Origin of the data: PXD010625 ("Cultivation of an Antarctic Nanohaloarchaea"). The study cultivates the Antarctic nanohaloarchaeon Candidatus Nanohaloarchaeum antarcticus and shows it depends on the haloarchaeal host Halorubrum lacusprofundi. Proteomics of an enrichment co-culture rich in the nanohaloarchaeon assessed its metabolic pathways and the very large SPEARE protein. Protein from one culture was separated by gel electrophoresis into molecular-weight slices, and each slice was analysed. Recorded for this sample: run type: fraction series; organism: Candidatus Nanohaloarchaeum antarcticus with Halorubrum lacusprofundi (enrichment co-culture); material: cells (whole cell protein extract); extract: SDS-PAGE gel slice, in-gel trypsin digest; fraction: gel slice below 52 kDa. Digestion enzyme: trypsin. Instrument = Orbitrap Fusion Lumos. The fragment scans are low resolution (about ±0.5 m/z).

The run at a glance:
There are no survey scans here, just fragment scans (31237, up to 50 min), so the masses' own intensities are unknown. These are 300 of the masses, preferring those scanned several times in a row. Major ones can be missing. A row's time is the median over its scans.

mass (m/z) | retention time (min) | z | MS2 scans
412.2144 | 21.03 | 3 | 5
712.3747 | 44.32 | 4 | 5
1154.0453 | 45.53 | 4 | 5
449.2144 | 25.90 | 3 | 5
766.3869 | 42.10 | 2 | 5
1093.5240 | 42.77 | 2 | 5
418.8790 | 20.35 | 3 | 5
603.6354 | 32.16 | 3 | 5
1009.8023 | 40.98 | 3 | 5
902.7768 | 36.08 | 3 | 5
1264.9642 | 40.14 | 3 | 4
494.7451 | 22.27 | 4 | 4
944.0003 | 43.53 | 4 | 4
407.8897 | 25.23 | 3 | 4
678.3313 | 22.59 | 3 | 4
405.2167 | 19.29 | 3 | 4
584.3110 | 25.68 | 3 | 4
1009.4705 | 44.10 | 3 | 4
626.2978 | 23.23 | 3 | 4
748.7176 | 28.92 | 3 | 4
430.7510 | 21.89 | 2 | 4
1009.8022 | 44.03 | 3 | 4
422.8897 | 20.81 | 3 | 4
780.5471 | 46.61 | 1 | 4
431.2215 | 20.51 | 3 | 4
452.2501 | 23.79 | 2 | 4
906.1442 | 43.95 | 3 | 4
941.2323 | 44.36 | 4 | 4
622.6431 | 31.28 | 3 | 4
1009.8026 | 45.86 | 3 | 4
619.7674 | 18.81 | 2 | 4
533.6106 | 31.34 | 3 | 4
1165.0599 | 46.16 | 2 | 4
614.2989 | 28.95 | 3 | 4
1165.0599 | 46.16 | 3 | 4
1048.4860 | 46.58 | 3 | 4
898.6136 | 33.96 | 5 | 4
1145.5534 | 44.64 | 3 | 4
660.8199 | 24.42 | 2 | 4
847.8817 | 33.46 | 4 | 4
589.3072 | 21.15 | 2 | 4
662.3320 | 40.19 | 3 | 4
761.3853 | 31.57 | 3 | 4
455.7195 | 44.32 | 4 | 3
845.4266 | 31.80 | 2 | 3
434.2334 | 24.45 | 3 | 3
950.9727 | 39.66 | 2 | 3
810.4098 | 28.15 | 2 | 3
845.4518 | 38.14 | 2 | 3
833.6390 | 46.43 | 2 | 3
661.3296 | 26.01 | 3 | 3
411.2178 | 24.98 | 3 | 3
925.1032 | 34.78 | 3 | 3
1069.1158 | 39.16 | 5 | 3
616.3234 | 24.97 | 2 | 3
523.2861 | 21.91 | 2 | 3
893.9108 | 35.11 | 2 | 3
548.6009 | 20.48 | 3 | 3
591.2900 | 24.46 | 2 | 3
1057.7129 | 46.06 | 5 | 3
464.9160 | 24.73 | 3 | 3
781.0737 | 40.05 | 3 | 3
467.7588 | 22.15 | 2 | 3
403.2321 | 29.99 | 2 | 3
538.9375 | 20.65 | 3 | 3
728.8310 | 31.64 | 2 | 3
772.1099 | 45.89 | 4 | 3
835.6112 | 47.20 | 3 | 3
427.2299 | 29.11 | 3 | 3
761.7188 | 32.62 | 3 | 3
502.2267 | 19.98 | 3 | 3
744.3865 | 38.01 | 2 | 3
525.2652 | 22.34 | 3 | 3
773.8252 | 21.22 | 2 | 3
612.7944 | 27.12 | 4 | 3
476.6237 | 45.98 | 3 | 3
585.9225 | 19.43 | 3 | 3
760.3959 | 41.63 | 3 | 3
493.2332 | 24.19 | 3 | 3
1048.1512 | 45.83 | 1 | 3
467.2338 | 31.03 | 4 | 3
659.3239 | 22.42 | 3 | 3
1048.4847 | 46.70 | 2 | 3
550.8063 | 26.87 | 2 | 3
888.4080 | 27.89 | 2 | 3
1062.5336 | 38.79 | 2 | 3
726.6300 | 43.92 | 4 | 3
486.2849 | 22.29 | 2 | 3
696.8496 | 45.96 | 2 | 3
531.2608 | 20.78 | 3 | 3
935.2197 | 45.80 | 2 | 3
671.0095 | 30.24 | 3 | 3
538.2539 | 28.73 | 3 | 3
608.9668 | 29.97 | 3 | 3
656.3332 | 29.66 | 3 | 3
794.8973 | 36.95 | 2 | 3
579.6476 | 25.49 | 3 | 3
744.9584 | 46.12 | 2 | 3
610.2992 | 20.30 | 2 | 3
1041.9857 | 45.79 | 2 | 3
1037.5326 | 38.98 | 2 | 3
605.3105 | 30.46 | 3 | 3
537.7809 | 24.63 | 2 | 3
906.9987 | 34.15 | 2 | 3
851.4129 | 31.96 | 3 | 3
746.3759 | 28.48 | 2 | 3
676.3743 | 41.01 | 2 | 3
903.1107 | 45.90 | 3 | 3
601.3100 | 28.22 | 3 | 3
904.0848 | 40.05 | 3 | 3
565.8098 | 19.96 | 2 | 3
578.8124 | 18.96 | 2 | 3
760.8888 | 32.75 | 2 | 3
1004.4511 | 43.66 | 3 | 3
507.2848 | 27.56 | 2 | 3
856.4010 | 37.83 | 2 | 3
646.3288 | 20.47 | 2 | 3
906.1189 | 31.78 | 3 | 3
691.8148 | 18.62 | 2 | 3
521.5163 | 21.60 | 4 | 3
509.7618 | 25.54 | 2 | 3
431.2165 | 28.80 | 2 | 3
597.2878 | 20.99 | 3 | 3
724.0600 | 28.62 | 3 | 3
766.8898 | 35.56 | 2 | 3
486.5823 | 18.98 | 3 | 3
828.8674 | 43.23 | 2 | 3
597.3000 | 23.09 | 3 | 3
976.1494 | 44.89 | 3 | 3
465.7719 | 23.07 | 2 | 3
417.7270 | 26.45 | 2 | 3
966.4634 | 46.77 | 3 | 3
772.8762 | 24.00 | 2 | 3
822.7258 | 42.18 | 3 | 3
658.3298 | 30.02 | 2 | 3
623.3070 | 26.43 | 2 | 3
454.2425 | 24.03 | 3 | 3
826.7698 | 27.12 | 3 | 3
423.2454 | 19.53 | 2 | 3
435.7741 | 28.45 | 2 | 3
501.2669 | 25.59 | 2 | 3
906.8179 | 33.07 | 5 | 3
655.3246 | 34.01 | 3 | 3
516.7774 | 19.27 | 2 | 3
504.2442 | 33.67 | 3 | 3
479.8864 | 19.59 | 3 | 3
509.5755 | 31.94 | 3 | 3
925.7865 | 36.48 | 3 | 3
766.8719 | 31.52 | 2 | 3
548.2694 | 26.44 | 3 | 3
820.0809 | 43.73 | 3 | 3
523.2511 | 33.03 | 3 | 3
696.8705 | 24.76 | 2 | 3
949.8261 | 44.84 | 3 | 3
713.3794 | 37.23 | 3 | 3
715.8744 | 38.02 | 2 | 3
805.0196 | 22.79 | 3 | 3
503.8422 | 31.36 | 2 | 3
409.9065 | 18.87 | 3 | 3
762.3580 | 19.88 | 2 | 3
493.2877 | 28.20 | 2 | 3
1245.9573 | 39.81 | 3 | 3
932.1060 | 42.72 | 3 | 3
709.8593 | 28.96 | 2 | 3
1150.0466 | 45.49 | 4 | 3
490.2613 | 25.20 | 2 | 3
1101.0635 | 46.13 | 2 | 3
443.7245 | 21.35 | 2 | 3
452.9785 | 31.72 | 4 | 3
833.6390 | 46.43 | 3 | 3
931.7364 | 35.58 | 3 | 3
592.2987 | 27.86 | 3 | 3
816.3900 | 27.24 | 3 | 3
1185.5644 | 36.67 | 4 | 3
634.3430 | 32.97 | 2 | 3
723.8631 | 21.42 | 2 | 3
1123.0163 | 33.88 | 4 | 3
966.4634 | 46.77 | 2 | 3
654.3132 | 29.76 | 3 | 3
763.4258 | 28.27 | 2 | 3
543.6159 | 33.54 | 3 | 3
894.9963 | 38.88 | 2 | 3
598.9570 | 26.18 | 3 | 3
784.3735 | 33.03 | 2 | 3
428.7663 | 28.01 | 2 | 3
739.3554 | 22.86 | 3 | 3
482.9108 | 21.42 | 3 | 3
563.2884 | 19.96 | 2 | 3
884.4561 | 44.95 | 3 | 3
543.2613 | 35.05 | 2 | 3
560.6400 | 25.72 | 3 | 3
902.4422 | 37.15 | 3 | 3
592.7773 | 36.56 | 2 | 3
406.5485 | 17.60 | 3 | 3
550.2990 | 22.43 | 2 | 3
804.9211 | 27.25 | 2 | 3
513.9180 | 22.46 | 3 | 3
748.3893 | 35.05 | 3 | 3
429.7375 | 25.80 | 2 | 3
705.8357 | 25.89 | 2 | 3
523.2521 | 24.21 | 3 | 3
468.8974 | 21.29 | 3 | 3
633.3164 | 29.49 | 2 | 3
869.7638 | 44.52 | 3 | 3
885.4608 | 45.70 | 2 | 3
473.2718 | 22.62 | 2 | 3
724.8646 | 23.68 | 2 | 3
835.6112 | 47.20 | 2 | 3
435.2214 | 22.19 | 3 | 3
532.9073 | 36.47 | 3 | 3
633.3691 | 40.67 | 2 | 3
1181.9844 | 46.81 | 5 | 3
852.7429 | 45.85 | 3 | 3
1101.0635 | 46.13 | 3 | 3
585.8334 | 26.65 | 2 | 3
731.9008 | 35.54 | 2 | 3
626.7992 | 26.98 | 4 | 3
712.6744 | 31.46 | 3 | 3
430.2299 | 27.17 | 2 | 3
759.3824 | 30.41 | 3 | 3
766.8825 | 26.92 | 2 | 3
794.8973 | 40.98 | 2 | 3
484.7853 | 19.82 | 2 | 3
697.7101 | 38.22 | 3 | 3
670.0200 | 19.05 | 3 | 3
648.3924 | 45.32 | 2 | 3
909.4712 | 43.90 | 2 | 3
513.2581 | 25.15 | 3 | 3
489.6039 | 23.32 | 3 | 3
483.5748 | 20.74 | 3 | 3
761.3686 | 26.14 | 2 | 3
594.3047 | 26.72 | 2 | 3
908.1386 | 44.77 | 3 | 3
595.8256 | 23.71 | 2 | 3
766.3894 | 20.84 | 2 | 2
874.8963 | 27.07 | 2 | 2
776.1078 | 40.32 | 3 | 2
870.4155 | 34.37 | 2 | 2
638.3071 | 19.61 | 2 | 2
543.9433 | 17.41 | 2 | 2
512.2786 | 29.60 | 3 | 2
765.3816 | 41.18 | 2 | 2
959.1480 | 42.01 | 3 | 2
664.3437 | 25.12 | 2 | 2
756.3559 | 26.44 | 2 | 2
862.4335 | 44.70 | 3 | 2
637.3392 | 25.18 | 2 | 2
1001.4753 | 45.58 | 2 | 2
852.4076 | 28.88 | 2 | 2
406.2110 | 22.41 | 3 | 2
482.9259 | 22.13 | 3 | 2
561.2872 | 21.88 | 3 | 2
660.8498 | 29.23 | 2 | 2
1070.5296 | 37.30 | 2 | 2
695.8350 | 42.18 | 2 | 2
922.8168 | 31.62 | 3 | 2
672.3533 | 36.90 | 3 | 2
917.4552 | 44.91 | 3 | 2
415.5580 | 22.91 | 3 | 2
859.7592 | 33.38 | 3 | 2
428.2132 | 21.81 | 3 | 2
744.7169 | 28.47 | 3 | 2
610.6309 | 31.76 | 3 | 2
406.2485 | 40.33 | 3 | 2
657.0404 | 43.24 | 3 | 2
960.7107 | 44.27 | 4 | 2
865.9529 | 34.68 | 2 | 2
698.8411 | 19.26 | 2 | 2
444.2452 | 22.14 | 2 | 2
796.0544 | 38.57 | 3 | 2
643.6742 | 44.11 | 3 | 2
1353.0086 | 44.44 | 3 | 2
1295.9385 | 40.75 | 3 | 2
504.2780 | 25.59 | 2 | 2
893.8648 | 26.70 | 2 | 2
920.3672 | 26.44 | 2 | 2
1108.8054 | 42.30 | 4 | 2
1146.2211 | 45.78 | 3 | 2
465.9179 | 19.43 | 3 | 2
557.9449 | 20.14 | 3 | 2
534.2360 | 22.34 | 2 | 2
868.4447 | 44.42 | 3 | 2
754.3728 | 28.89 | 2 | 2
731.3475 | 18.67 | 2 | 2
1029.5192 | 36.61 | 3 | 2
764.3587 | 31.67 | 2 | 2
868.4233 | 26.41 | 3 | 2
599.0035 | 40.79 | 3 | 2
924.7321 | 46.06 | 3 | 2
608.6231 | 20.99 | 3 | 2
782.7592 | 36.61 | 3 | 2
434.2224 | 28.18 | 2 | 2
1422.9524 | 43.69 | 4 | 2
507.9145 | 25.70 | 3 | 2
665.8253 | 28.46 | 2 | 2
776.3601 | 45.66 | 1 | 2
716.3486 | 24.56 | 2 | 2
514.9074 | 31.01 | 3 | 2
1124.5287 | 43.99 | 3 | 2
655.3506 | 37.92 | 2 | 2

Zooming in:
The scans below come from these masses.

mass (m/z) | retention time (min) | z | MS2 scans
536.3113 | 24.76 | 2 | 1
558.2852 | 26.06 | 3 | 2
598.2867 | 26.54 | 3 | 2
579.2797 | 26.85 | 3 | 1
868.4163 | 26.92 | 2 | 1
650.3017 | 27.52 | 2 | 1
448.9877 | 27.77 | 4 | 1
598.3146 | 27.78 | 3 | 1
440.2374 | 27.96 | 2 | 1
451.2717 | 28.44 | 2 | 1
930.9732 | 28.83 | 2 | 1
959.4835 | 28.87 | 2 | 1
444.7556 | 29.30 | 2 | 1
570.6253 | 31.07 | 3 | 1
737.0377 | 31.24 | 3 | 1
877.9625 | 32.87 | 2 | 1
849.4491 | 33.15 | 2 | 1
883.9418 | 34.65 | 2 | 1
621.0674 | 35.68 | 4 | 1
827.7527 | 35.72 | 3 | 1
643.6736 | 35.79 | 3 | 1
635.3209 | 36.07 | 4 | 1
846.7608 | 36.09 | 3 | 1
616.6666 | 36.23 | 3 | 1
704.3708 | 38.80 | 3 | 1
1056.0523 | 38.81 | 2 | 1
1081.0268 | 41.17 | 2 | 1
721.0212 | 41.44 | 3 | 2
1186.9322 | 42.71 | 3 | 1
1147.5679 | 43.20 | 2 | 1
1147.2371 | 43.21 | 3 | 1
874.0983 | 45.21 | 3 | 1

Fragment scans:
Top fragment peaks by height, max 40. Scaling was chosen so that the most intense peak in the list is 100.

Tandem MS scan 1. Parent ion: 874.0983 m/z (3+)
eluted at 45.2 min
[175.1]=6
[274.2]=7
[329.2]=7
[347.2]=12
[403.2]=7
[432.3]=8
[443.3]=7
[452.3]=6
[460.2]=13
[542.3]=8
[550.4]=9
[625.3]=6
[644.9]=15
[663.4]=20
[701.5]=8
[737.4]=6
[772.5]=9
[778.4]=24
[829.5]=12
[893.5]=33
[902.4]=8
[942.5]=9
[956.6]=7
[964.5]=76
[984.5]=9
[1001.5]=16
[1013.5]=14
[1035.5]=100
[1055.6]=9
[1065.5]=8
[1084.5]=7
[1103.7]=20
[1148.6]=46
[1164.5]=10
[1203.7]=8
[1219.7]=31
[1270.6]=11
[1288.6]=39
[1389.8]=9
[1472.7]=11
Putative IDs:
* MTNLPTDEVTEGLAIAADDLFEVR (prob. 99%)
Assigned peaks: [(175.1, "y1"), (274.2, "y2"), (403.2, "y3"), (550.4, "y4"), (663.4, "y5"), (778.4, "y6"), (893.5, "y7"), (964.5, "y8"), (1035.5, "y9"), (1148.6, "y10"), (1219.7, "y11"), (1389.8, "y13"), (347.2, "b3"), (460.2, "b4"), (902.4, "b8"), (1001.5, "b9"), (1288.6, "b12"), (644.9, "b12^2+"), (701.5, "b13^2+"), (1472.7, "b14"), (329.2, "b3-H2O"), (443.3, "b4-NH3"), (984.5, "b9-NH3"), (1084.5, "b10-H2O"), (1270.6, "b12-H2O"), (432.3, "a4"), (1203.7, "a11")]

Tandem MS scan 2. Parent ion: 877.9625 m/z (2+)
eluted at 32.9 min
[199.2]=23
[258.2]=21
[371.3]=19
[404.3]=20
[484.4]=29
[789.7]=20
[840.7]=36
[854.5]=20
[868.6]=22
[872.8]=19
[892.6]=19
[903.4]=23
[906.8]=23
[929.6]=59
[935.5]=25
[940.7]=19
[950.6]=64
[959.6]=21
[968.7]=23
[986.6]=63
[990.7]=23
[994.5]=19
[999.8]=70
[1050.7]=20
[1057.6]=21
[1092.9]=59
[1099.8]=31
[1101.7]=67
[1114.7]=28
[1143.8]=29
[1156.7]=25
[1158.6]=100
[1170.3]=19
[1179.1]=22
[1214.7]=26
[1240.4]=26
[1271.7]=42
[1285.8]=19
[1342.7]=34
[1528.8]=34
Putative IDs:
* LIGEALGDPDD[+57.0215]VVVASK (prob. 15%)
* LIGEALGDPD[+57.0215]DVVVASK (prob. 15%)
* LIGEALGD[+57.0215]PDDVVVASK (prob. 10%)
* something unlisted (prob. 60%)
Same sequence; the site is what is uncertain.
Assigned peaks for the first candidate: [(404.3, "y4"), (986.6, "y9"), (1101.7, "y10"), (1158.6, "y11"), (1271.7, "y12"), (1342.7, "y13"), (1528.8, "y15"), (484.4, "b5"), (968.7, "y9-H2O"), (199.2, "a2")]

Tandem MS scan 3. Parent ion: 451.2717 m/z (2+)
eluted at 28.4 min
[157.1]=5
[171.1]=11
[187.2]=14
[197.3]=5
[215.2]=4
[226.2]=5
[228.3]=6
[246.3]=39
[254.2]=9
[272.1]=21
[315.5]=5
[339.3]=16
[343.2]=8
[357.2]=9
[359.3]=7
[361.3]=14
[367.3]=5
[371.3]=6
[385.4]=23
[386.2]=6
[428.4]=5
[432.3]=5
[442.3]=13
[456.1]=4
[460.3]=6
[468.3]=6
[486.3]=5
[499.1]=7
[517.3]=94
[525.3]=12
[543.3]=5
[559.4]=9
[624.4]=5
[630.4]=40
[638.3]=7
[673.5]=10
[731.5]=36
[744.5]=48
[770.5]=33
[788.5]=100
Putative IDs:
* LGTIGVDVK (prob. 99%)
Assigned peaks: [(246.3, "y2"), (361.3, "y3"), (460.3, "y4"), (517.3, "y5"), (630.4, "y6"), (731.5, "y7"), (788.5, "y8"), (171.1, "b2"), (272.1, "b3"), (228.3, "y2-H2O"), (343.2, "y3-H2O"), (254.2, "b3-H2O"), (367.3, "b4-H2O"), (638.3, "b7-H2O"), (357.2, "y7-H2O^2+ or a4")]

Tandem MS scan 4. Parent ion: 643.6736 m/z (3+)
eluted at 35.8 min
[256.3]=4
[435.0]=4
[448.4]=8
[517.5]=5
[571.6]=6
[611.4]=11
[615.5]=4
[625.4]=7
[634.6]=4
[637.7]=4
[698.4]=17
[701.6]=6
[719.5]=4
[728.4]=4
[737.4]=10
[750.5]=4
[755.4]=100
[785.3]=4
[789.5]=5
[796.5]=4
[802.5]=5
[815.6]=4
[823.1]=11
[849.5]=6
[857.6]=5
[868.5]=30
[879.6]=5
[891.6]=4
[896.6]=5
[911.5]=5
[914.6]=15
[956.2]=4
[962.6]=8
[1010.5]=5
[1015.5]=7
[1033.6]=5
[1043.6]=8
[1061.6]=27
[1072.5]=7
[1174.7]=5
Putative IDs:
* MKVLVAGGTGFIGSYLC[+57.0215]R (prob. 99%)
Assigned peaks: [(448.4, "y3"), (611.4, "y4"), (698.4, "y5"), (755.4, "y6"), (868.5, "y7"), (435.0, "y7^2+"), (1015.5, "y8"), (1072.5, "y9"), (571.6, "b5"), (857.6, "b9"), (914.6, "b10"), (1061.6, "b11"), (1174.7, "b12"), (737.4, "y6-H2O"), (625.4, "b6-NH3"), (896.6, "b10-H2O"), (1043.6, "b11-H2O")]

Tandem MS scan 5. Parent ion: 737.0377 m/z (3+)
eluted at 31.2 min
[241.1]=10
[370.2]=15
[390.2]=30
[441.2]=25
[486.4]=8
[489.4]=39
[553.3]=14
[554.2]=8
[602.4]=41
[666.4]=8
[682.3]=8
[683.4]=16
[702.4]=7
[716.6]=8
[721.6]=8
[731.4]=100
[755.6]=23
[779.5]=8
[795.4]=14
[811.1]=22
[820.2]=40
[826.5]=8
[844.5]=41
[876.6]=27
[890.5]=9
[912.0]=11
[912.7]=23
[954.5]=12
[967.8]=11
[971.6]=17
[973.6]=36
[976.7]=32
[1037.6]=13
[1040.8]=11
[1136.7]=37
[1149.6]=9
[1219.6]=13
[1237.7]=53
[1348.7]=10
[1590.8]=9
Putative IDs:
* QEEAIESGKTYELEIVGTGR (prob. 99%)
Assigned peaks: [(390.2, "y4"), (489.4, "y5"), (602.4, "y6"), (731.4, "y7"), (844.5, "y8"), (973.6, "y9"), (1136.7, "y10"), (1237.7, "y11"), (755.6, "y14^2+"), (820.2, "y15^2+"), (876.6, "y16^2+"), (912.0, "y17^2+"), (976.7, "y18^2+"), (1040.8, "y19^2+"), (826.5, "y8-H2O"), (1348.7, "y12-NH3"), (811.1, "y15-H2O^2+"), (967.8, "y18-H2O^2+"), (241.1, "b2-NH3"), (370.2, "b3-NH3"), (441.2, "b4-NH3"), (553.3, "b5-H2O"), (682.3, "b6-H2O"), (954.5, "b9-H2O"), (1590.8, "b14-NH3"), (795.4, "b14-H2O^2+"), (683.4, "y12^2+ or b12^2+"), (1219.6, "b11-NH3 or y11-H2O")]

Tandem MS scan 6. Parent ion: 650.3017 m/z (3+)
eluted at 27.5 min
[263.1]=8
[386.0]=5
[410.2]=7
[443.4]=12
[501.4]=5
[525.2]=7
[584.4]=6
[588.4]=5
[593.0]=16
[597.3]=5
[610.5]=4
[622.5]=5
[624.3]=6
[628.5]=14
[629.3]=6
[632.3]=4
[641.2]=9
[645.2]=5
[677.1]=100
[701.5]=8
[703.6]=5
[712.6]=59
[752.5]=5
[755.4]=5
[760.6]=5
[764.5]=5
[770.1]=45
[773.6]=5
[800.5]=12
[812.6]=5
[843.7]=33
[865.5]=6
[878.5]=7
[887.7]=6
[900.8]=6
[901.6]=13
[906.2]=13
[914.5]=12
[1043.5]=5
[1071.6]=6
Putative IDs:
* M[+15.9949]DFDAPAPSDDRLPAGTR isolated at M+1 (prob. 99%)
Assigned peaks: [(501.4, "y5"), (443.4, "y8^2+"), (593.0, "y11^2+"), (628.5, "y12^2+"), (677.1, "y13^2+"), (712.6, "y14^2+"), (770.1, "y15^2+"), (843.7, "y16^2+"), (263.1, "b2"), (410.2, "b3"), (525.2, "b4"), (597.3, "y6-NH3"), (752.5, "y7-H2O")]

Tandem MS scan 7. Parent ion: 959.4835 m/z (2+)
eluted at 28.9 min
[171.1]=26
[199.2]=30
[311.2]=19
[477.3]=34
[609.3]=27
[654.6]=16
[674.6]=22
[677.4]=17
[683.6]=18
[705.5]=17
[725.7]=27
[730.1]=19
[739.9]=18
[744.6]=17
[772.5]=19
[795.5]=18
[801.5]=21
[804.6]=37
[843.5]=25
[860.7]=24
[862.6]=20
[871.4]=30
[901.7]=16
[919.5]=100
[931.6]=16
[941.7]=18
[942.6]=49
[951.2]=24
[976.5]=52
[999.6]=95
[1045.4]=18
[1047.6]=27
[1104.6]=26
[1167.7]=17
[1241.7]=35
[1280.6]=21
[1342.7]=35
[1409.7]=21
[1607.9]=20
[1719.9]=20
Putative IDs:
* VVYDVTH[+57.0215]KPPATIEYE (prob. 90%)
Assigned peaks: [(311.2, "y2"), (919.5, "y8"), (1047.6, "y9"), (1241.7, "y10"), (1342.7, "y11"), (1719.9, "y14"), (860.7, "y14^2+"), (199.2, "b2"), (477.3, "b4"), (677.4, "b6"), (871.4, "b7"), (999.6, "b8"), (683.6, "b12^2+"), (739.9, "b13^2+"), (1607.9, "b14"), (804.6, "b14^2+"), (674.6, "b12-H2O^2+"), (171.1, "a2"), (843.5, "a7")]

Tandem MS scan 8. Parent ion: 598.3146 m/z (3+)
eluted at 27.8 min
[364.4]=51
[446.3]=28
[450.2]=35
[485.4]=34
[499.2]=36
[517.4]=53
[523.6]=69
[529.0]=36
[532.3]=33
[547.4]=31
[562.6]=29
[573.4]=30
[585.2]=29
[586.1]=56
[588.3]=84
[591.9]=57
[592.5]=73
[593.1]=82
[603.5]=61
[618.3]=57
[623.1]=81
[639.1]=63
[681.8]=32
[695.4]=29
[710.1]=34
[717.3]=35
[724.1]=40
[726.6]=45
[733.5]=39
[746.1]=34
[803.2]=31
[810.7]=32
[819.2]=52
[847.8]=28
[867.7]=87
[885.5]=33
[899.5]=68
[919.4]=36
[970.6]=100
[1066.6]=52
Putative IDs:
* RGELRDVSYEAITAGR (prob. 90%)
Assigned peaks: [(517.4, "y5"), (588.3, "y6"), (717.3, "y7"), (1066.6, "y10"), (819.2, "y15^2+"), (364.4, "b6^2+"), (603.5, "b10^2+"), (639.1, "b11^2+"), (695.4, "b12^2+"), (746.1, "b13^2+"), (592.5, "precursor-H2O^3+")]

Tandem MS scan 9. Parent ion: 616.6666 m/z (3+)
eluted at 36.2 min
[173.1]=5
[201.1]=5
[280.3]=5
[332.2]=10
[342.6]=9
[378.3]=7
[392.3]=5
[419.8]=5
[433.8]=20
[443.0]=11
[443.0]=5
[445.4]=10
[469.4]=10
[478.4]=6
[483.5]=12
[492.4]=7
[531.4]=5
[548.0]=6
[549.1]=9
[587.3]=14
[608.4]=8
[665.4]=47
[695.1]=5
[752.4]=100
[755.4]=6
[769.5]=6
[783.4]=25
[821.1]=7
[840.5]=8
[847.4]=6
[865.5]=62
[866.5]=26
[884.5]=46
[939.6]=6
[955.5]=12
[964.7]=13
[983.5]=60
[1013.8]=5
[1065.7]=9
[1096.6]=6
Putative IDs:
* SDDRIPVTVLSGYLGAGK (prob. 99%)
Assigned peaks: [(332.2, "y4"), (445.4, "y5"), (608.4, "y6"), (665.4, "y7"), (752.4, "y8"), (865.5, "y9"), (964.7, "y10"), (1065.7, "y11"), (587.3, "b5"), (342.6, "b6^2+"), (783.4, "b7"), (392.3, "b7^2+"), (884.5, "b8"), (443.0, "b8^2+"), (983.5, "b9"), (492.4, "b9^2+"), (1096.6, "b10"), (549.1, "b10^2+"), (847.4, "y9-H2O"), (755.4, "a7"), (955.5, "a9")]

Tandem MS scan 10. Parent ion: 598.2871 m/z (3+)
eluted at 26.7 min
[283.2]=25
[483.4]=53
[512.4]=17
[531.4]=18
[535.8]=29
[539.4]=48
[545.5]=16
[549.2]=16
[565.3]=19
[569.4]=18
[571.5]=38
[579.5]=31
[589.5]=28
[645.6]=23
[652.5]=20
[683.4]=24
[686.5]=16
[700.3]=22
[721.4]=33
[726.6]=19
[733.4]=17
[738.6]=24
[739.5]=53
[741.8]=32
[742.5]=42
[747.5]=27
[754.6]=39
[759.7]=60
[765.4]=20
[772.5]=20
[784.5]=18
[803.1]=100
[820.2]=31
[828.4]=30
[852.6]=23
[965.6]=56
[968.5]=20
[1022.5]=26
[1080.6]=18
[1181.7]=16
Putative IDs:
* GPGVDETD[+57.0215]PESLGHAVR (prob. 45%)
* GPGVDE[+57.0215]TDPESLGHAVR (prob. 25%)
* something unlisted (prob. 30%)
Same sequence; the site is what is uncertain.
Assigned peaks for the first candidate: [(539.4, "y5"), (652.5, "y6"), (739.5, "y7"), (965.6, "y9"), (483.4, "y9^2+"), (569.4, "y10^2+"), (741.8, "y13^2+"), (820.2, "y15^2+"), (579.5, "y16^3+"), (828.4, "b8"), (571.5, "b11^2+"), (283.2, "a4")]

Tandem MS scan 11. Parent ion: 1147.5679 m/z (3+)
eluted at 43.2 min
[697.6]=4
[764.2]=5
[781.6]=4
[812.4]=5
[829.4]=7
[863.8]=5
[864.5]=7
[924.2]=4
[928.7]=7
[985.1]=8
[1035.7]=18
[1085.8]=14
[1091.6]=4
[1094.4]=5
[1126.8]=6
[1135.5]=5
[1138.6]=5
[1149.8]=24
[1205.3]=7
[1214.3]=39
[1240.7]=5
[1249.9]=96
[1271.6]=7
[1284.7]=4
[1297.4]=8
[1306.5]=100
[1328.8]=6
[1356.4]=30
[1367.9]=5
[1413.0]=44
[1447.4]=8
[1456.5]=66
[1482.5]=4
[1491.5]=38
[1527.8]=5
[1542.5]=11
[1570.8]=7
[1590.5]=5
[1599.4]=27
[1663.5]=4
Putative IDs:
* IEGGTASNVIAEEVTIEAEVRGETTALMEYTR isolated at M+1 (prob. 99%)
Assigned peaks: [(928.7, "y16^2+"), (985.1, "y17^2+"), (1035.7, "y18^2+"), (1149.8, "y20^2+"), (1214.3, "y21^2+"), (1249.9, "y22^2+"), (1306.5, "y23^2+"), (1413.0, "y25^2+"), (1456.5, "y26^2+"), (1491.5, "y27^2+"), (1542.5, "y28^2+"), (1570.8, "y29^2+"), (1599.4, "y30^2+"), (829.4, "b9"), (1240.7, "y22-H2O^2+")]

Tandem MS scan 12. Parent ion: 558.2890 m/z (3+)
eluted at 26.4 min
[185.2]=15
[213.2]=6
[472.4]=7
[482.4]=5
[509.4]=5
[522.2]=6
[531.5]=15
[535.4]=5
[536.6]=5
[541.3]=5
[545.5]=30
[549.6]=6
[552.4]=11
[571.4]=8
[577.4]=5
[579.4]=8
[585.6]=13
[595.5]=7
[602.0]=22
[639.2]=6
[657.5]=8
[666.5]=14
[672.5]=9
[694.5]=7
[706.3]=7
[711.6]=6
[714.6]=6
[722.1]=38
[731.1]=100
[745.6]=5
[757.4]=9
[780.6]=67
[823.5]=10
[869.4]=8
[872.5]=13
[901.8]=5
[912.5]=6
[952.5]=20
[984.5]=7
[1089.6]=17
Putative IDs:
* IVEEIHEEDLKYR (prob. 99%)
Assigned peaks: [(579.4, "y4"), (694.5, "y5"), (823.5, "y6"), (952.5, "y7"), (1089.6, "y8"), (545.5, "y8^2+"), (602.0, "y9^2+"), (666.5, "y10^2+"), (731.1, "y11^2+"), (780.6, "y12^2+"), (213.2, "b2"), (657.5, "y10-H2O^2+"), (722.1, "y11-H2O^2+"), (185.2, "a2"), (552.4, "precursor-H2O^3+")]

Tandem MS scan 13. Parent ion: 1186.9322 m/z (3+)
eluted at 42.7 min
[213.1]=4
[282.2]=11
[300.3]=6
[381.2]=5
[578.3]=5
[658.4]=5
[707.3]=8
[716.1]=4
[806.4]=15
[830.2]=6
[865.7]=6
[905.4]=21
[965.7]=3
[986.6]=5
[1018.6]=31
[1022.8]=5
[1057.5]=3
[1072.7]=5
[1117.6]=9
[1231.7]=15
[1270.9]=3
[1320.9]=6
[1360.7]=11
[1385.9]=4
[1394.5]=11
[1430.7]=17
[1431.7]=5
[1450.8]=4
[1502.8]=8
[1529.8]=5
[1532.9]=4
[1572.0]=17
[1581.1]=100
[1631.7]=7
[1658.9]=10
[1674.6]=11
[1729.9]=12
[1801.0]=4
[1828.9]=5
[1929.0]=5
Putative IDs:
* VLSVPYIFPRPDLSEDVEAAENVIVVEC[+57.0215]NER (prob. 99%)
Assigned peaks: [(578.3, "y4"), (707.3, "y5"), (806.4, "y6"), (905.4, "y7"), (1018.6, "y8"), (1117.6, "y9"), (1231.7, "y10"), (1360.7, "y11"), (1502.8, "y13"), (1631.7, "y14"), (1320.9, "y23^2+"), (1394.5, "y24^2+"), (1450.8, "y25^2+"), (1581.1, "y27^2+"), (1729.9, "y30^2+"), (213.1, "b2"), (300.3, "b3"), (282.2, "b3-H2O"), (381.2, "b4-H2O"), (1801.0, "a16")]

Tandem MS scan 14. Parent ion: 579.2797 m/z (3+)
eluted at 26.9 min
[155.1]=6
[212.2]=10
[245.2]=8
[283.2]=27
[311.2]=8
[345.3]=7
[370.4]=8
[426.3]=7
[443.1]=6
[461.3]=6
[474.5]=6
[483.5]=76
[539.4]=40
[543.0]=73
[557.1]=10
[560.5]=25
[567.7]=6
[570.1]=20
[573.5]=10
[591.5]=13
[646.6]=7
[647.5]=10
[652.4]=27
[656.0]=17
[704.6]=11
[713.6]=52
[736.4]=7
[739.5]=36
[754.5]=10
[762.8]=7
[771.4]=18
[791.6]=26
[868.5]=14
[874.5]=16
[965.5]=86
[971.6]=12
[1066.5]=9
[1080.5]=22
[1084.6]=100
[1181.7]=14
Putative IDs:
* GPGVDETDPESLGHAVR (prob. 99%)
Assigned peaks: [(345.3, "y3"), (539.4, "y5"), (652.4, "y6"), (739.5, "y7"), (370.4, "y7^2+"), (965.5, "y9"), (483.5, "y9^2+"), (1080.5, "y10"), (1181.7, "y11"), (591.5, "y11^2+"), (656.0, "y12^2+"), (713.6, "y13^2+"), (762.8, "y14^2+"), (791.6, "y15^2+"), (560.5, "y16^3+"), (155.1, "b2"), (212.2, "b3"), (311.2, "b4"), (426.3, "b5"), (771.4, "b8"), (1084.6, "b11"), (543.0, "b11^2+"), (474.5, "y9-H2O^2+"), (704.6, "y13-H2O^2+"), (1066.5, "b11-H2O"), (283.2, "a4"), (868.5, "y8 or b9"), (573.5, "precursor-H2O^3+")]

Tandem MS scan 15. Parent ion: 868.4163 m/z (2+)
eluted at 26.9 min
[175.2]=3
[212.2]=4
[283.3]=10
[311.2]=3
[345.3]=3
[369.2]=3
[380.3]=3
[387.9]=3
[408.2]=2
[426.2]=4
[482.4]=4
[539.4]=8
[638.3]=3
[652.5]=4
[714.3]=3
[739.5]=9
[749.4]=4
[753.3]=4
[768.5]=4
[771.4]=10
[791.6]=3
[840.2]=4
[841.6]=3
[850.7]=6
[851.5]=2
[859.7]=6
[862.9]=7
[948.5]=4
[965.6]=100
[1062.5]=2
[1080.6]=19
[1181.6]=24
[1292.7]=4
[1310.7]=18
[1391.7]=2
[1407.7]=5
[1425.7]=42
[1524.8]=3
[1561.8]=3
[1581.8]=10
Same neutral mass as scan 14, in a different charge state and at about the same time. The peaks in common include scan 14's y3, y5, y6, y7, y9, y10, y11 and y15^2+.
Putative IDs:
* GPGVDETDPESLGHAVR (prob. 99%)
Assigned peaks: [(175.2, "y1"), (345.3, "y3"), (482.4, "y4"), (539.4, "y5"), (652.5, "y6"), (739.5, "y7"), (965.6, "y9"), (1080.6, "y10"), (1181.6, "y11"), (1310.7, "y12"), (1425.7, "y13"), (1524.8, "y14"), (1581.8, "y15"), (791.6, "y15^2+"), (840.2, "y16^2+"), (212.2, "b3"), (311.2, "b4"), (426.2, "b5"), (771.4, "b8"), (1391.7, "b14"), (1561.8, "b16"), (850.7, "y8-H2O"), (948.5, "y9-NH3"), (1062.5, "y10-H2O"), (1292.7, "y12-H2O"), (1407.7, "y13-H2O"), (408.2, "b5-H2O"), (638.3, "b7-H2O"), (753.3, "b8-H2O"), (283.3, "a4")]

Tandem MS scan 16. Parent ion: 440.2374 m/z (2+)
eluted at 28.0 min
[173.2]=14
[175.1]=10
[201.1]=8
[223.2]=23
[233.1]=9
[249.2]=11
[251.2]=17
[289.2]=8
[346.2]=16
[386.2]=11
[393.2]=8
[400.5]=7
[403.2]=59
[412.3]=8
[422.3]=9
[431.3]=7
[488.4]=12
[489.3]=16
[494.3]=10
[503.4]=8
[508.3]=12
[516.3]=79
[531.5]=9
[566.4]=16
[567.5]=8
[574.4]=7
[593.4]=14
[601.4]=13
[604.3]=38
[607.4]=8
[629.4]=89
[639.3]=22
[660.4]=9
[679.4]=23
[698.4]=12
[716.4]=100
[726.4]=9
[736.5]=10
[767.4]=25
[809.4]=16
Putative IDs:
* YSLLNGGR (prob. 99%)
Assigned peaks: [(175.1, "y1"), (289.2, "y3"), (403.2, "y4"), (516.3, "y5"), (629.4, "y6"), (716.4, "y7"), (251.2, "b2"), (386.2, "y4-NH3"), (698.4, "y7-H2O"), (233.1, "b2-H2O"), (346.2, "b3-H2O"), (574.4, "b5-NH3"), (223.2, "a2"), (431.3, "precursor-H2O^2+")]

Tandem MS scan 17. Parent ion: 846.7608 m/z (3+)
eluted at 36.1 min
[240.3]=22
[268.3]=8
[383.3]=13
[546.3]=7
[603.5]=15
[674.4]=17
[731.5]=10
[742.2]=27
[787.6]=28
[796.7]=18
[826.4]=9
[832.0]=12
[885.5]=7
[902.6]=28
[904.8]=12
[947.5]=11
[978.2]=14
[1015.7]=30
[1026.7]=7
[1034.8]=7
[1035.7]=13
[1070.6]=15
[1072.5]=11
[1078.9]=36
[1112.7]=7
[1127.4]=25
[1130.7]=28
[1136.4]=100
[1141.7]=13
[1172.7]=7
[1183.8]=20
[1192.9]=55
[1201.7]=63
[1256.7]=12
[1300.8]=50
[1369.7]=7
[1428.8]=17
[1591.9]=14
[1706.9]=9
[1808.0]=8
Putative IDs:
* [+57.0215]-PLDSNFTDYKVADIDLAGWGRK (prob. 85%)
* something unlisted (prob. 15%)
Assigned peaks: [(546.3, "y4"), (603.5, "y5"), (674.4, "y6"), (787.6, "y7"), (902.6, "y8"), (1015.7, "y9"), (1130.7, "y10"), (1201.7, "y11"), (1300.8, "y12"), (1428.8, "y13"), (1591.9, "y14"), (796.7, "y14^2+"), (1706.9, "y15"), (1808.0, "y16"), (904.8, "y16^2+"), (978.2, "y17^2+"), (1078.9, "y19^2+"), (1136.4, "y20^2+"), (1192.9, "y21^2+"), (268.3, "b2"), (383.3, "b3"), (731.5, "b6"), (947.5, "b8"), (885.5, "y8-NH3"), (1112.7, "y10-H2O"), (1127.4, "y20-H2O^2+"), (240.3, "a2"), (1183.8, "y21-H2O^2+ or y11-H2O")]

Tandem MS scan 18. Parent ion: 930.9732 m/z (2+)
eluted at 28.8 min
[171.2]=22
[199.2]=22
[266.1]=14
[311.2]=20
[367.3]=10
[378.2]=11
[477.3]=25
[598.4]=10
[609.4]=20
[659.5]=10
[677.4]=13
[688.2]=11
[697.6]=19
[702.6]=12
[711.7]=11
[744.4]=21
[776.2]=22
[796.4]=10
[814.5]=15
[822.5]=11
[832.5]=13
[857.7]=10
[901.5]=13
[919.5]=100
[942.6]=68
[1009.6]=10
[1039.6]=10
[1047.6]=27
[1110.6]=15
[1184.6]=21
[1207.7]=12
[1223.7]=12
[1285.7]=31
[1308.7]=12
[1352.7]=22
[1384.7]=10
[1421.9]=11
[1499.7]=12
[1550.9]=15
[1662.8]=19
Against scan 7, this peptide measures about 57.02 Da lighter. The peaks in common include scan 7's b2, b4, b6, y2, y8 and y9. Shifted by that mass, divided by the ion's charge: scan 7's b7 to 814.5, b8 to 942.6, b13^2+ to 711.7, b14 to 1550.9, b14^2+ to 776.2.
Putative IDs:
* VVYDVTHKPPATIEYE (prob. 99%)
Assigned peaks: [(311.2, "y2"), (822.5, "y7"), (919.5, "y8"), (1047.6, "y9"), (1184.6, "y10"), (1285.7, "y11"), (1384.7, "y12"), (1499.7, "y13"), (1662.8, "y14"), (199.2, "b2"), (477.3, "b4"), (677.4, "b6"), (814.5, "b7"), (942.6, "b8"), (1039.6, "b9"), (1207.7, "b11"), (1308.7, "b12"), (1421.9, "b13"), (711.7, "b13^2+"), (1550.9, "b14"), (776.2, "b14^2+"), (857.7, "b15^2+"), (901.5, "y8-H2O"), (659.5, "b6-H2O"), (796.4, "b7-H2O"), (171.2, "a2")]

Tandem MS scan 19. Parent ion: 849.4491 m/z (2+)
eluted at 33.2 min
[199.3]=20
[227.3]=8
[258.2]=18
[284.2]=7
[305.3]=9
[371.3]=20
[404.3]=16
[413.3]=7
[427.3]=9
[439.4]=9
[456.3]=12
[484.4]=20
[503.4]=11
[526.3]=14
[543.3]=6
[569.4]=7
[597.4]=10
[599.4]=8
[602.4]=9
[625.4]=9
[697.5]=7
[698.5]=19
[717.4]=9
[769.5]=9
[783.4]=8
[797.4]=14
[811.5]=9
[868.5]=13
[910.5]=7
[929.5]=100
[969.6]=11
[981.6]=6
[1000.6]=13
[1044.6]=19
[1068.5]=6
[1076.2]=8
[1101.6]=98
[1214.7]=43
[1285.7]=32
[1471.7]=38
Putative IDs:
* LIGEALGDPDDVVVASK (prob. 99%)
Assigned peaks: [(305.3, "y3"), (404.3, "y4"), (503.4, "y5"), (602.4, "y6"), (717.4, "y7"), (929.5, "y9"), (1044.6, "y10"), (1101.6, "y11"), (1214.7, "y12"), (1285.7, "y13"), (1471.7, "y15"), (227.3, "b2"), (284.2, "b3"), (413.3, "b4"), (484.4, "b5"), (597.4, "b6"), (769.5, "b8"), (981.6, "b10"), (199.3, "a2"), (456.3, "a5"), (569.4, "a6"), (1068.5, "a11")]

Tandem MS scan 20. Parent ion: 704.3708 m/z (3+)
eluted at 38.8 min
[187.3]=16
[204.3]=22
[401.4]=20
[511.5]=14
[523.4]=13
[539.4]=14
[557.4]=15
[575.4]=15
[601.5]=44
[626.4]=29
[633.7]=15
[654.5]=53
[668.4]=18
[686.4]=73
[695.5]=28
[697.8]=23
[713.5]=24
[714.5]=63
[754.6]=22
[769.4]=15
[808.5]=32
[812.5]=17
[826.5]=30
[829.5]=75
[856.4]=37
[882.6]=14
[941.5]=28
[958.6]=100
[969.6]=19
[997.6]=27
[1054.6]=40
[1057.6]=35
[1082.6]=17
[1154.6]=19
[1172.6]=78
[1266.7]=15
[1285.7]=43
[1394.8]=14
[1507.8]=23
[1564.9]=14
Putative IDs:
* ATIDPGASILDVEDIRQLGQ (prob. 99%)
Assigned peaks: [(204.3, "y2"), (601.5, "y5"), (714.5, "y6"), (829.5, "y7"), (958.6, "y8"), (1057.6, "y9"), (1172.6, "y10"), (1285.7, "y11"), (856.4, "y16^2+"), (401.4, "b4"), (626.4, "b7"), (713.5, "b8"), (826.5, "b9"), (1054.6, "b11"), (812.5, "y7-NH3"), (941.5, "y8-NH3"), (1154.6, "y10-H2O"), (695.5, "b8-H2O"), (808.5, "b9-H2O")]

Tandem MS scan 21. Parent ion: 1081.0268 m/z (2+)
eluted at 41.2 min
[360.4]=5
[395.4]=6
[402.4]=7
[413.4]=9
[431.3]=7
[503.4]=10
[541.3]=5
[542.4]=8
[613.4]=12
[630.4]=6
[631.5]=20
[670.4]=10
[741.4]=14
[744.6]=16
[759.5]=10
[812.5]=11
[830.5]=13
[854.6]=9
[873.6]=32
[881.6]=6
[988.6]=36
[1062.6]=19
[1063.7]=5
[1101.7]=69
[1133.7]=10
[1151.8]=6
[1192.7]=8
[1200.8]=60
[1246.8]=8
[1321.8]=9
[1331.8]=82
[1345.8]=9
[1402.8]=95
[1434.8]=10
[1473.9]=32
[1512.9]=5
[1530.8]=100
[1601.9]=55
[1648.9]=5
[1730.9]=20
Putative IDs:
* EATEEAGAAMVLDEIQTGLGR (prob. 99%)
Assigned peaks: [(402.4, "y4"), (503.4, "y5"), (744.6, "y7"), (873.6, "y8"), (988.6, "y9"), (1101.7, "y10"), (1200.8, "y11"), (1331.8, "y12"), (1402.8, "y13"), (1473.9, "y14"), (1601.9, "y16"), (1730.9, "y17"), (431.3, "b4"), (759.5, "b8"), (830.5, "b9"), (413.4, "b4-H2O"), (613.4, "b6-H2O"), (670.4, "b7-H2O"), (741.4, "b8-H2O"), (812.5, "b9-H2O"), (542.4, "b5-H2O or y10-H2O^2+"), (631.5, "y6 or b6"), (1530.8, "y15 or b15")]

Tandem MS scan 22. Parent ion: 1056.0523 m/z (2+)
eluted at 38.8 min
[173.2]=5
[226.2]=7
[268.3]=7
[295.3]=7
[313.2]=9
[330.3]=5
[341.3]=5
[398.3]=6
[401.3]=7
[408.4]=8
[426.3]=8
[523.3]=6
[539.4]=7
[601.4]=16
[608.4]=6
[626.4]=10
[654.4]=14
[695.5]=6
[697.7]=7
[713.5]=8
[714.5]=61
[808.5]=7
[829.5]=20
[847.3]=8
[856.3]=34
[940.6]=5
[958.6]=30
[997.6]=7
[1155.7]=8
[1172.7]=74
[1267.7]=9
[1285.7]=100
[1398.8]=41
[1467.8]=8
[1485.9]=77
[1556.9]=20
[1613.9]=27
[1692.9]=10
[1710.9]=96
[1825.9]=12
The same neutral mass as scan 20, at another charge and at about the same time. Shared peaks include scan 20's b8, y5, y6, y7, y8, y10, y11 and y16^2+.
Putative IDs:
* ATIDPGASILDVEDIRQLGQ (prob. 99%)
Assigned peaks: [(601.4, "y5"), (714.5, "y6"), (829.5, "y7"), (958.6, "y8"), (1172.7, "y10"), (1285.7, "y11"), (1398.8, "y12"), (1485.9, "y13"), (1556.9, "y14"), (1613.9, "y15"), (1710.9, "y16"), (856.3, "y16^2+"), (1825.9, "y17"), (173.2, "b2"), (401.3, "b4"), (626.4, "b7"), (713.5, "b8"), (940.6, "y8-H2O"), (1155.7, "y10-NH3"), (1267.7, "y11-H2O"), (1467.8, "y13-H2O"), (1692.9, "y16-H2O"), (847.3, "y16-H2O^2+"), (268.3, "b3-H2O"), (608.4, "b7-H2O"), (695.5, "b8-H2O"), (808.5, "b9-H2O")]

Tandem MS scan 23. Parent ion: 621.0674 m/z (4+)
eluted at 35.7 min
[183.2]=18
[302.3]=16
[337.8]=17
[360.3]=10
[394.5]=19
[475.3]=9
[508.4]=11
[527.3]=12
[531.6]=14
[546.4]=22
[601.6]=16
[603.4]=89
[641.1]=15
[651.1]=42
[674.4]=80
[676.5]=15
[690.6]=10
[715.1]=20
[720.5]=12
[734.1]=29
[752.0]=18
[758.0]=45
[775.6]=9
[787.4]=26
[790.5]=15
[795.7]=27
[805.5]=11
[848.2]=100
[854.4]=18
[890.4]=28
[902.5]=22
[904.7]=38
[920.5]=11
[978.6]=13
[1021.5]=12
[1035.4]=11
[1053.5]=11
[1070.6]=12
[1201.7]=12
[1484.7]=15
Relative to scan 17, this peptide measures about 57.02 Da lighter. Shared peaks include that scan's y4, y5, y6, y7, y8 and y11. Shifted by that mass: that scan's b8 to 890.4.
Putative IDs:
* PLDSNFTDYKVADIDLAGWGRK (prob. 99%)
Assigned peaks: [(360.3, "y3"), (546.4, "y4"), (603.4, "y5"), (302.3, "y5^2+"), (674.4, "y6"), (787.4, "y7"), (394.5, "y7^2+"), (902.5, "y8"), (508.4, "y9^2+"), (1201.7, "y11"), (601.6, "y11^2+"), (651.1, "y12^2+"), (715.1, "y13^2+"), (531.6, "y14^3+"), (854.4, "y15^2+"), (690.6, "y18^3+"), (758.0, "y20^3+"), (795.7, "y21^3+"), (527.3, "b5"), (890.4, "b8"), (1053.5, "b9"), (641.1, "b11^2+"), (676.5, "b12^2+"), (734.1, "b13^2+"), (790.5, "b14^2+"), (848.2, "b15^2+"), (183.2, "a2"), (337.8, "y6^2+ or b6^2+"), (904.7, "y16^2+ or b16^2+"), (1035.4, "y18^2+ or b9-H2O")]

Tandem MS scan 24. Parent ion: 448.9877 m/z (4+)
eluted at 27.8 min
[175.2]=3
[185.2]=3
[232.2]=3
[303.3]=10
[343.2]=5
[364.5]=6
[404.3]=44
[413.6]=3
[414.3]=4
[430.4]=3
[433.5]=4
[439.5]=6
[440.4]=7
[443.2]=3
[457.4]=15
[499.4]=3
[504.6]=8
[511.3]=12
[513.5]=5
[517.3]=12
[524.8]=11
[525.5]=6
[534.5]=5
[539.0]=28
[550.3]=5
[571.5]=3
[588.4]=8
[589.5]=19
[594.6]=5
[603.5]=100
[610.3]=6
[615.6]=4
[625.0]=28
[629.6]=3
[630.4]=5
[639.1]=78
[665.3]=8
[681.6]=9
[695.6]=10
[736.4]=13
Same neutral mass as scan 8, at another charge and at about the same time. Recurring here: scan 8's b6^2+, b10^2+, b11^2+, b12^2+, y5 and y6.
Putative IDs:
* RGELRDVSYEAITAGR (prob. 99%)
Assigned peaks: [(175.2, "y1"), (232.2, "y2"), (303.3, "y3"), (404.3, "y4"), (517.3, "y5"), (588.4, "y6"), (343.2, "b3"), (364.5, "b6^2+"), (457.4, "b8^2+"), (539.0, "b9^2+"), (603.5, "b10^2+"), (639.1, "b11^2+"), (695.6, "b12^2+"), (499.4, "y5-H2O"), (524.8, "y10-H2O^2+")]

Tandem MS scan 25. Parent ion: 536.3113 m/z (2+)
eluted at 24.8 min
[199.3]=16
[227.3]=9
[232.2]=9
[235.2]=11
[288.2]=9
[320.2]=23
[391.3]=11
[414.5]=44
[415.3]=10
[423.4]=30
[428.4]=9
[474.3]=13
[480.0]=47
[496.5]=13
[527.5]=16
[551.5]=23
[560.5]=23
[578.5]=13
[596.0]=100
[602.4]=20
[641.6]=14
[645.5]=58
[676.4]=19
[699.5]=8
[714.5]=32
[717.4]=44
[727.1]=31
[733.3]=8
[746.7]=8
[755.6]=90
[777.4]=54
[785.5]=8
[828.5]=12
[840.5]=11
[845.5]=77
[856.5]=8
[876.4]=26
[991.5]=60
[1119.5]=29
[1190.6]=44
Putative IDs:
* LLQDKLEGR (prob. 98%)
Assigned peaks: [(232.2, "y2"), (474.3, "y4"), (602.4, "y5"), (717.4, "y6"), (845.5, "y7"), (423.4, "y7^2+"), (480.0, "y8^2+"), (227.3, "b2"), (840.5, "b7"), (828.5, "y7-NH3"), (199.3, "a2"), (527.5, "precursor-H2O^2+")]

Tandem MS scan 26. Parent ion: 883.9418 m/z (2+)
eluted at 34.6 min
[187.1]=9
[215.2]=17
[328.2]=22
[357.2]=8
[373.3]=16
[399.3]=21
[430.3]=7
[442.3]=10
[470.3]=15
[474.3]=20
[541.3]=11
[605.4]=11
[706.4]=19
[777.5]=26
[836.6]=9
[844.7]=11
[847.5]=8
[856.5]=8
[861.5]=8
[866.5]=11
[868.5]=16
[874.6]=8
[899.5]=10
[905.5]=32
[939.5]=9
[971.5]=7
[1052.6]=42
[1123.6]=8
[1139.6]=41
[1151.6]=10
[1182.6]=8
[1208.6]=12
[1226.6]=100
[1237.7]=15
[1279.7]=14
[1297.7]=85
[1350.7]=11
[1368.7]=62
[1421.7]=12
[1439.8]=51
Putative IDs:
* DVIAAASSFQATM[+15.9949]TPAR[+14.0157] (prob. 55%)
* DVIAAASSFQATMTP[+15.9949]AR[+14.0157] (prob. 30%)
* something unlisted (prob. 15%)
Same sequence; the site is what is uncertain.
Assigned peaks for the first candidate: [(357.2, "y3"), (605.4, "y5"), (706.4, "y6"), (777.5, "y7"), (905.5, "y8"), (1052.6, "y9"), (1139.6, "y10"), (1226.6, "y11"), (1297.7, "y12"), (1368.7, "y13"), (1439.8, "y14"), (215.2, "b2"), (328.2, "b3"), (399.3, "b4"), (470.3, "b5"), (541.3, "b6"), (1208.6, "y11-H2O"), (1279.7, "y12-H2O"), (1350.7, "y13-H2O"), (1421.7, "y14-H2O"), (187.1, "a2"), (442.3, "a5")]

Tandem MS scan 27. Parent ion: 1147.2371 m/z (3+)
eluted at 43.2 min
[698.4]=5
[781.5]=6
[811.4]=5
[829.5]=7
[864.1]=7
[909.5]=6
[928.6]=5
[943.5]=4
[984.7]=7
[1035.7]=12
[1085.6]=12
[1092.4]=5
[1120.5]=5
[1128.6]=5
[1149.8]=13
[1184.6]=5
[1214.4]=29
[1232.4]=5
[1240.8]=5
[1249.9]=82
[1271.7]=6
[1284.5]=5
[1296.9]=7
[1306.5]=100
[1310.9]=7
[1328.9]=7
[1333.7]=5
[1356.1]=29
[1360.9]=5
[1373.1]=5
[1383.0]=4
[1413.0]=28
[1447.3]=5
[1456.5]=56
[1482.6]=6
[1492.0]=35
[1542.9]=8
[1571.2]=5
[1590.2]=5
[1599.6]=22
Putative IDs:
* IEGGTASNVIAEEVTIEAEVRGETTALMEYTR (prob. 99%)
Assigned peaks: [(984.7, "y8"), (1085.6, "y9"), (864.1, "y15^2+"), (928.6, "y16^2+"), (1035.7, "y18^2+"), (1149.8, "y20^2+"), (1214.4, "y21^2+"), (1249.9, "y22^2+"), (1306.5, "y23^2+"), (1356.1, "y24^2+"), (1413.0, "y25^2+"), (1456.5, "y26^2+"), (1492.0, "y27^2+"), (1571.2, "y29^2+"), (1599.6, "y30^2+"), (829.5, "b9"), (1240.8, "y22-H2O^2+"), (1447.3, "y26-H2O^2+"), (811.4, "b9-H2O")]

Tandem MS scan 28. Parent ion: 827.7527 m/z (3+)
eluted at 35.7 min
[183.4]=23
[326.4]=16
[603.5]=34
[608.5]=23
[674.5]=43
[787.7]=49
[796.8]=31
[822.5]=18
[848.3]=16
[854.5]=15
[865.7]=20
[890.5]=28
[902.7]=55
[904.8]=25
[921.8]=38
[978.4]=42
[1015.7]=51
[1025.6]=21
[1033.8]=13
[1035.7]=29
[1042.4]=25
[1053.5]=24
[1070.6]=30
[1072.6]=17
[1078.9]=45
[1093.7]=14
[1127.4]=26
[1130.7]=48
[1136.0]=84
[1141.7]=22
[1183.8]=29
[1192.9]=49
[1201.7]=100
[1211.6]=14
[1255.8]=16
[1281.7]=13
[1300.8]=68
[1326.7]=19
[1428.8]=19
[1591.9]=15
Same neutral mass as scan 23, in a different charge state and at about the same time. Shared peaks include that scan's b8, b9, b15^2+, y5, y6, y7, y8 and y11.
Putative IDs:
* PLDSNFTDYKVADIDLAGWGRK (prob. 99%)
Assigned peaks: [(603.5, "y5"), (674.5, "y6"), (787.7, "y7"), (902.7, "y8"), (1015.7, "y9"), (1130.7, "y10"), (1201.7, "y11"), (1300.8, "y12"), (1428.8, "y13"), (1591.9, "y14"), (796.8, "y14^2+"), (978.4, "y17^2+"), (1078.9, "y19^2+"), (1136.0, "y20^2+"), (1192.9, "y21^2+"), (326.4, "b3"), (890.5, "b8"), (1053.5, "b9"), (848.3, "b15^2+"), (1127.4, "y20-H2O^2+"), (183.4, "a2"), (904.8, "y16^2+ or b16^2+"), (1183.8, "y21-H2O^2+ or y11-H2O")]

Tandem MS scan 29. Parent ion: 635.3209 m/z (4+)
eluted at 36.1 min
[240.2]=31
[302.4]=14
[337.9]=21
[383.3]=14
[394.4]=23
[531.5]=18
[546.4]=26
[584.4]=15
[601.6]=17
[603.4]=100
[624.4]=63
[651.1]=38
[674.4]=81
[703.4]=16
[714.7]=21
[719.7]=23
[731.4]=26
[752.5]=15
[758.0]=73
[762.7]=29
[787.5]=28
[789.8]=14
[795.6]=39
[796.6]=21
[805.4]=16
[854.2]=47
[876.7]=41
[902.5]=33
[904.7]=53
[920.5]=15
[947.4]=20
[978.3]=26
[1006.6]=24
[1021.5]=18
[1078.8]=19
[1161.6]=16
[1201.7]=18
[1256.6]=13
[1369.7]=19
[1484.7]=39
The same neutral mass as scan 17, in a different charge state and at about the same time. Shared peaks include that scan's y5, y6, y7, y8, y11, y16^2+, y17^2+ and y19^2+.
Putative IDs:
* [+57.0215]-PLDSNFTDYKVADIDLAGWGRK (prob. 70%)
* PLD[+57.0215]SNFTDYKVADIDLAGWGRK (prob. 20%)
* something unlisted (prob. 10%)
Same sequence; the site is what is uncertain.
Assigned peaks for the first candidate: [(546.4, "y4"), (603.4, "y5"), (302.4, "y5^2+"), (674.4, "y6"), (337.9, "y6^2+"), (787.5, "y7"), (394.4, "y7^2+"), (902.5, "y8"), (1201.7, "y11"), (601.6, "y11^2+"), (651.1, "y12^2+"), (714.7, "y13^2+"), (531.5, "y14^3+"), (854.2, "y15^2+"), (904.7, "y16^2+"), (978.3, "y17^2+"), (1078.8, "y19^2+"), (719.7, "y19^3+"), (758.0, "y20^3+"), (795.6, "y21^3+"), (383.3, "b3"), (584.4, "b5"), (731.4, "b6"), (947.4, "b8"), (762.7, "b13^2+"), (876.7, "b15^2+"), (240.2, "a2"), (703.4, "a6")]

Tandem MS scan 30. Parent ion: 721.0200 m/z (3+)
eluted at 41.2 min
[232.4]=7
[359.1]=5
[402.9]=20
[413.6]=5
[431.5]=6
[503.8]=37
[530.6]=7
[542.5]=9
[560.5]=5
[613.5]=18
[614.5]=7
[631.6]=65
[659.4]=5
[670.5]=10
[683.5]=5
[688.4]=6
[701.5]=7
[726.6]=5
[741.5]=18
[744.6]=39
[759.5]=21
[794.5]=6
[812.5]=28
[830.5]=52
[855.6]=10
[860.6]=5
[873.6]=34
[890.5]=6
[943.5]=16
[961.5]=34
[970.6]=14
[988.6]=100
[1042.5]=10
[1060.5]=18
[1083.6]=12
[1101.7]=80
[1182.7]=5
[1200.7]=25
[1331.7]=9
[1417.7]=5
Same neutral mass as scan 21, in a different charge state and at about the same time. The peaks in common include that scan's b8, b9, y7, y8, y9, y10, y11 and y12.
Putative IDs:
* EATEEAGAAMVLDEIQTGLGR (prob. 99%)
Assigned peaks: [(232.4, "y2"), (631.6, "y6"), (744.6, "y7"), (873.6, "y8"), (988.6, "y9"), (1101.7, "y10"), (1200.7, "y11"), (1331.7, "y12"), (431.5, "b4"), (560.5, "b5"), (688.4, "b7"), (759.5, "b8"), (830.5, "b9"), (961.5, "b10"), (1060.5, "b11"), (1417.7, "b14"), (726.6, "y7-H2O"), (855.6, "y8-H2O"), (970.6, "y9-H2O"), (1083.6, "y10-H2O"), (1182.7, "y11-H2O"), (670.5, "b7-H2O"), (741.5, "b8-H2O"), (812.5, "b9-H2O"), (943.5, "b10-H2O"), (1042.5, "b11-H2O"), (542.5, "y10-H2O^2+ or b5-H2O"), (613.5, "y6-H2O or b6-H2O")]

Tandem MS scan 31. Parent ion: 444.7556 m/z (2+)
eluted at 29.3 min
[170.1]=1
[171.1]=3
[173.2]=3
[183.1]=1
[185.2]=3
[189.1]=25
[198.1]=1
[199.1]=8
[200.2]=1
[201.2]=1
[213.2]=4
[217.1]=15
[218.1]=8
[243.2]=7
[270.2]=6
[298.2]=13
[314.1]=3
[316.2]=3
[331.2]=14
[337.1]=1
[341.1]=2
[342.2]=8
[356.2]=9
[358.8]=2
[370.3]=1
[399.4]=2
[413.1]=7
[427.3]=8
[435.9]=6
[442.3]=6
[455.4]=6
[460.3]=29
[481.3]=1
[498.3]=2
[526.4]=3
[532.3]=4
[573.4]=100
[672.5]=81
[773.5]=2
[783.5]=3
Putative IDs:
* DTVIELAK (prob. 99%)
Assigned peaks: [(331.2, "y3"), (460.3, "y4"), (573.4, "y5"), (672.5, "y6"), (217.1, "b2"), (316.2, "b3"), (314.1, "y3-NH3"), (442.3, "y4-H2O"), (199.1, "b2-H2O"), (298.2, "b3-H2O"), (189.1, "a2"), (435.9, "precursor-H2O^2+")]

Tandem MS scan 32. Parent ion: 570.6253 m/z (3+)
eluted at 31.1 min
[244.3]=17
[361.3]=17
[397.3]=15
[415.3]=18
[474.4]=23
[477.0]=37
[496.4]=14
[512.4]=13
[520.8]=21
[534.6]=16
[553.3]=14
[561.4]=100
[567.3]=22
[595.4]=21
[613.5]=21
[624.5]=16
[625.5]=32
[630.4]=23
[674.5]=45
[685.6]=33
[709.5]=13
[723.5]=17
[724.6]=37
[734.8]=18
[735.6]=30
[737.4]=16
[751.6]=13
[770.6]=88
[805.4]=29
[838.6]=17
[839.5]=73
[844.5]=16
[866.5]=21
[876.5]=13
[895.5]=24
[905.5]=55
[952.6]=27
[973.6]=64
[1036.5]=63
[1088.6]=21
Putative IDs:
* GIAVGSHDPAMISLADR (prob. 99%)
Assigned peaks: [(361.3, "y3"), (474.4, "y4"), (561.4, "y5"), (674.5, "y6"), (805.4, "y7"), (876.5, "y8"), (973.6, "y9"), (1088.6, "y10"), (613.5, "y11^2+"), (685.6, "y13^2+"), (734.8, "y14^2+"), (770.6, "y15^2+"), (737.4, "b8"), (905.5, "b10"), (1036.5, "b11")]

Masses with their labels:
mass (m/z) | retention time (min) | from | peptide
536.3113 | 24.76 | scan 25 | LLQDKLEGR
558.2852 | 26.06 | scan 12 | IVEEIHEEDLKYR
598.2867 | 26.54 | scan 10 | GPGVDETD[+57.0215]PESLGHAVR (only a guess)
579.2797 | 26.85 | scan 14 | GPGVDETDPESLGHAVR
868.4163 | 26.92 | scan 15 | GPGVDETDPESLGHAVR
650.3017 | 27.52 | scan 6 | M[+15.9949]DFDAPAPSDDRLPAGTR isolated at M+1
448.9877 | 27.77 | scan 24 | RGELRDVSYEAITAGR
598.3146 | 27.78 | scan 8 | RGELRDVSYEAITAGR
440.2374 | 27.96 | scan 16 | YSLLNGGR
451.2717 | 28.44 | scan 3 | LGTIGVDVK
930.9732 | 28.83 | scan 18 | VVYDVTHKPPATIEYE
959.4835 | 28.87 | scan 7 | VVYDVTH[+57.0215]KPPATIEYE
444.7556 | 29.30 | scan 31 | DTVIELAK
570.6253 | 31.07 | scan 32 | GIAVGSHDPAMISLADR
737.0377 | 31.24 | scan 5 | QEEAIESGKTYELEIVGTGR
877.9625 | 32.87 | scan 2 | LIGEALGDPDD[+57.0215]VVVASK (only a guess)
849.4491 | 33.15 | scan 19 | LIGEALGDPDDVVVASK
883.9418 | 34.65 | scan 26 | DVIAAASSFQATM[+15.9949]TPAR[+14.0157] (site uncertain)
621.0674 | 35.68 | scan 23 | PLDSNFTDYKVADIDLAGWGRK
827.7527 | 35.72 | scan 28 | PLDSNFTDYKVADIDLAGWGRK
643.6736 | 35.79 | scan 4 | MKVLVAGGTGFIGSYLC[+57.0215]R
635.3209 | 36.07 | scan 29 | [+57.0215]-PLDSNFTDYKVADIDLAGWGRK (site uncertain)
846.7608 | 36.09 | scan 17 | [+57.0215]-PLDSNFTDYKVADIDLAGWGRK
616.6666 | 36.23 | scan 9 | SDDRIPVTVLSGYLGAGK
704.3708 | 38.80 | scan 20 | ATIDPGASILDVEDIRQLGQ
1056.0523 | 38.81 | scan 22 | ATIDPGASILDVEDIRQLGQ
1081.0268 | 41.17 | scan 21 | EATEEAGAAMVLDEIQTGLGR
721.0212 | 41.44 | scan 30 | EATEEAGAAMVLDEIQTGLGR
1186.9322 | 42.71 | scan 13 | VLSVPYIFPRPDLSEDVEAAENVIVVEC[+57.0215]NER
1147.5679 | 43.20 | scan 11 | IEGGTASNVIAEEVTIEAEVRGETTALMEYTR isolated at M+1
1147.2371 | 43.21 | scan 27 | IEGGTASNVIAEEVTIEAEVRGETTALMEYTR
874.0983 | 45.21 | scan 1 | MTNLPTDEVTEGLAIAADDLFEVR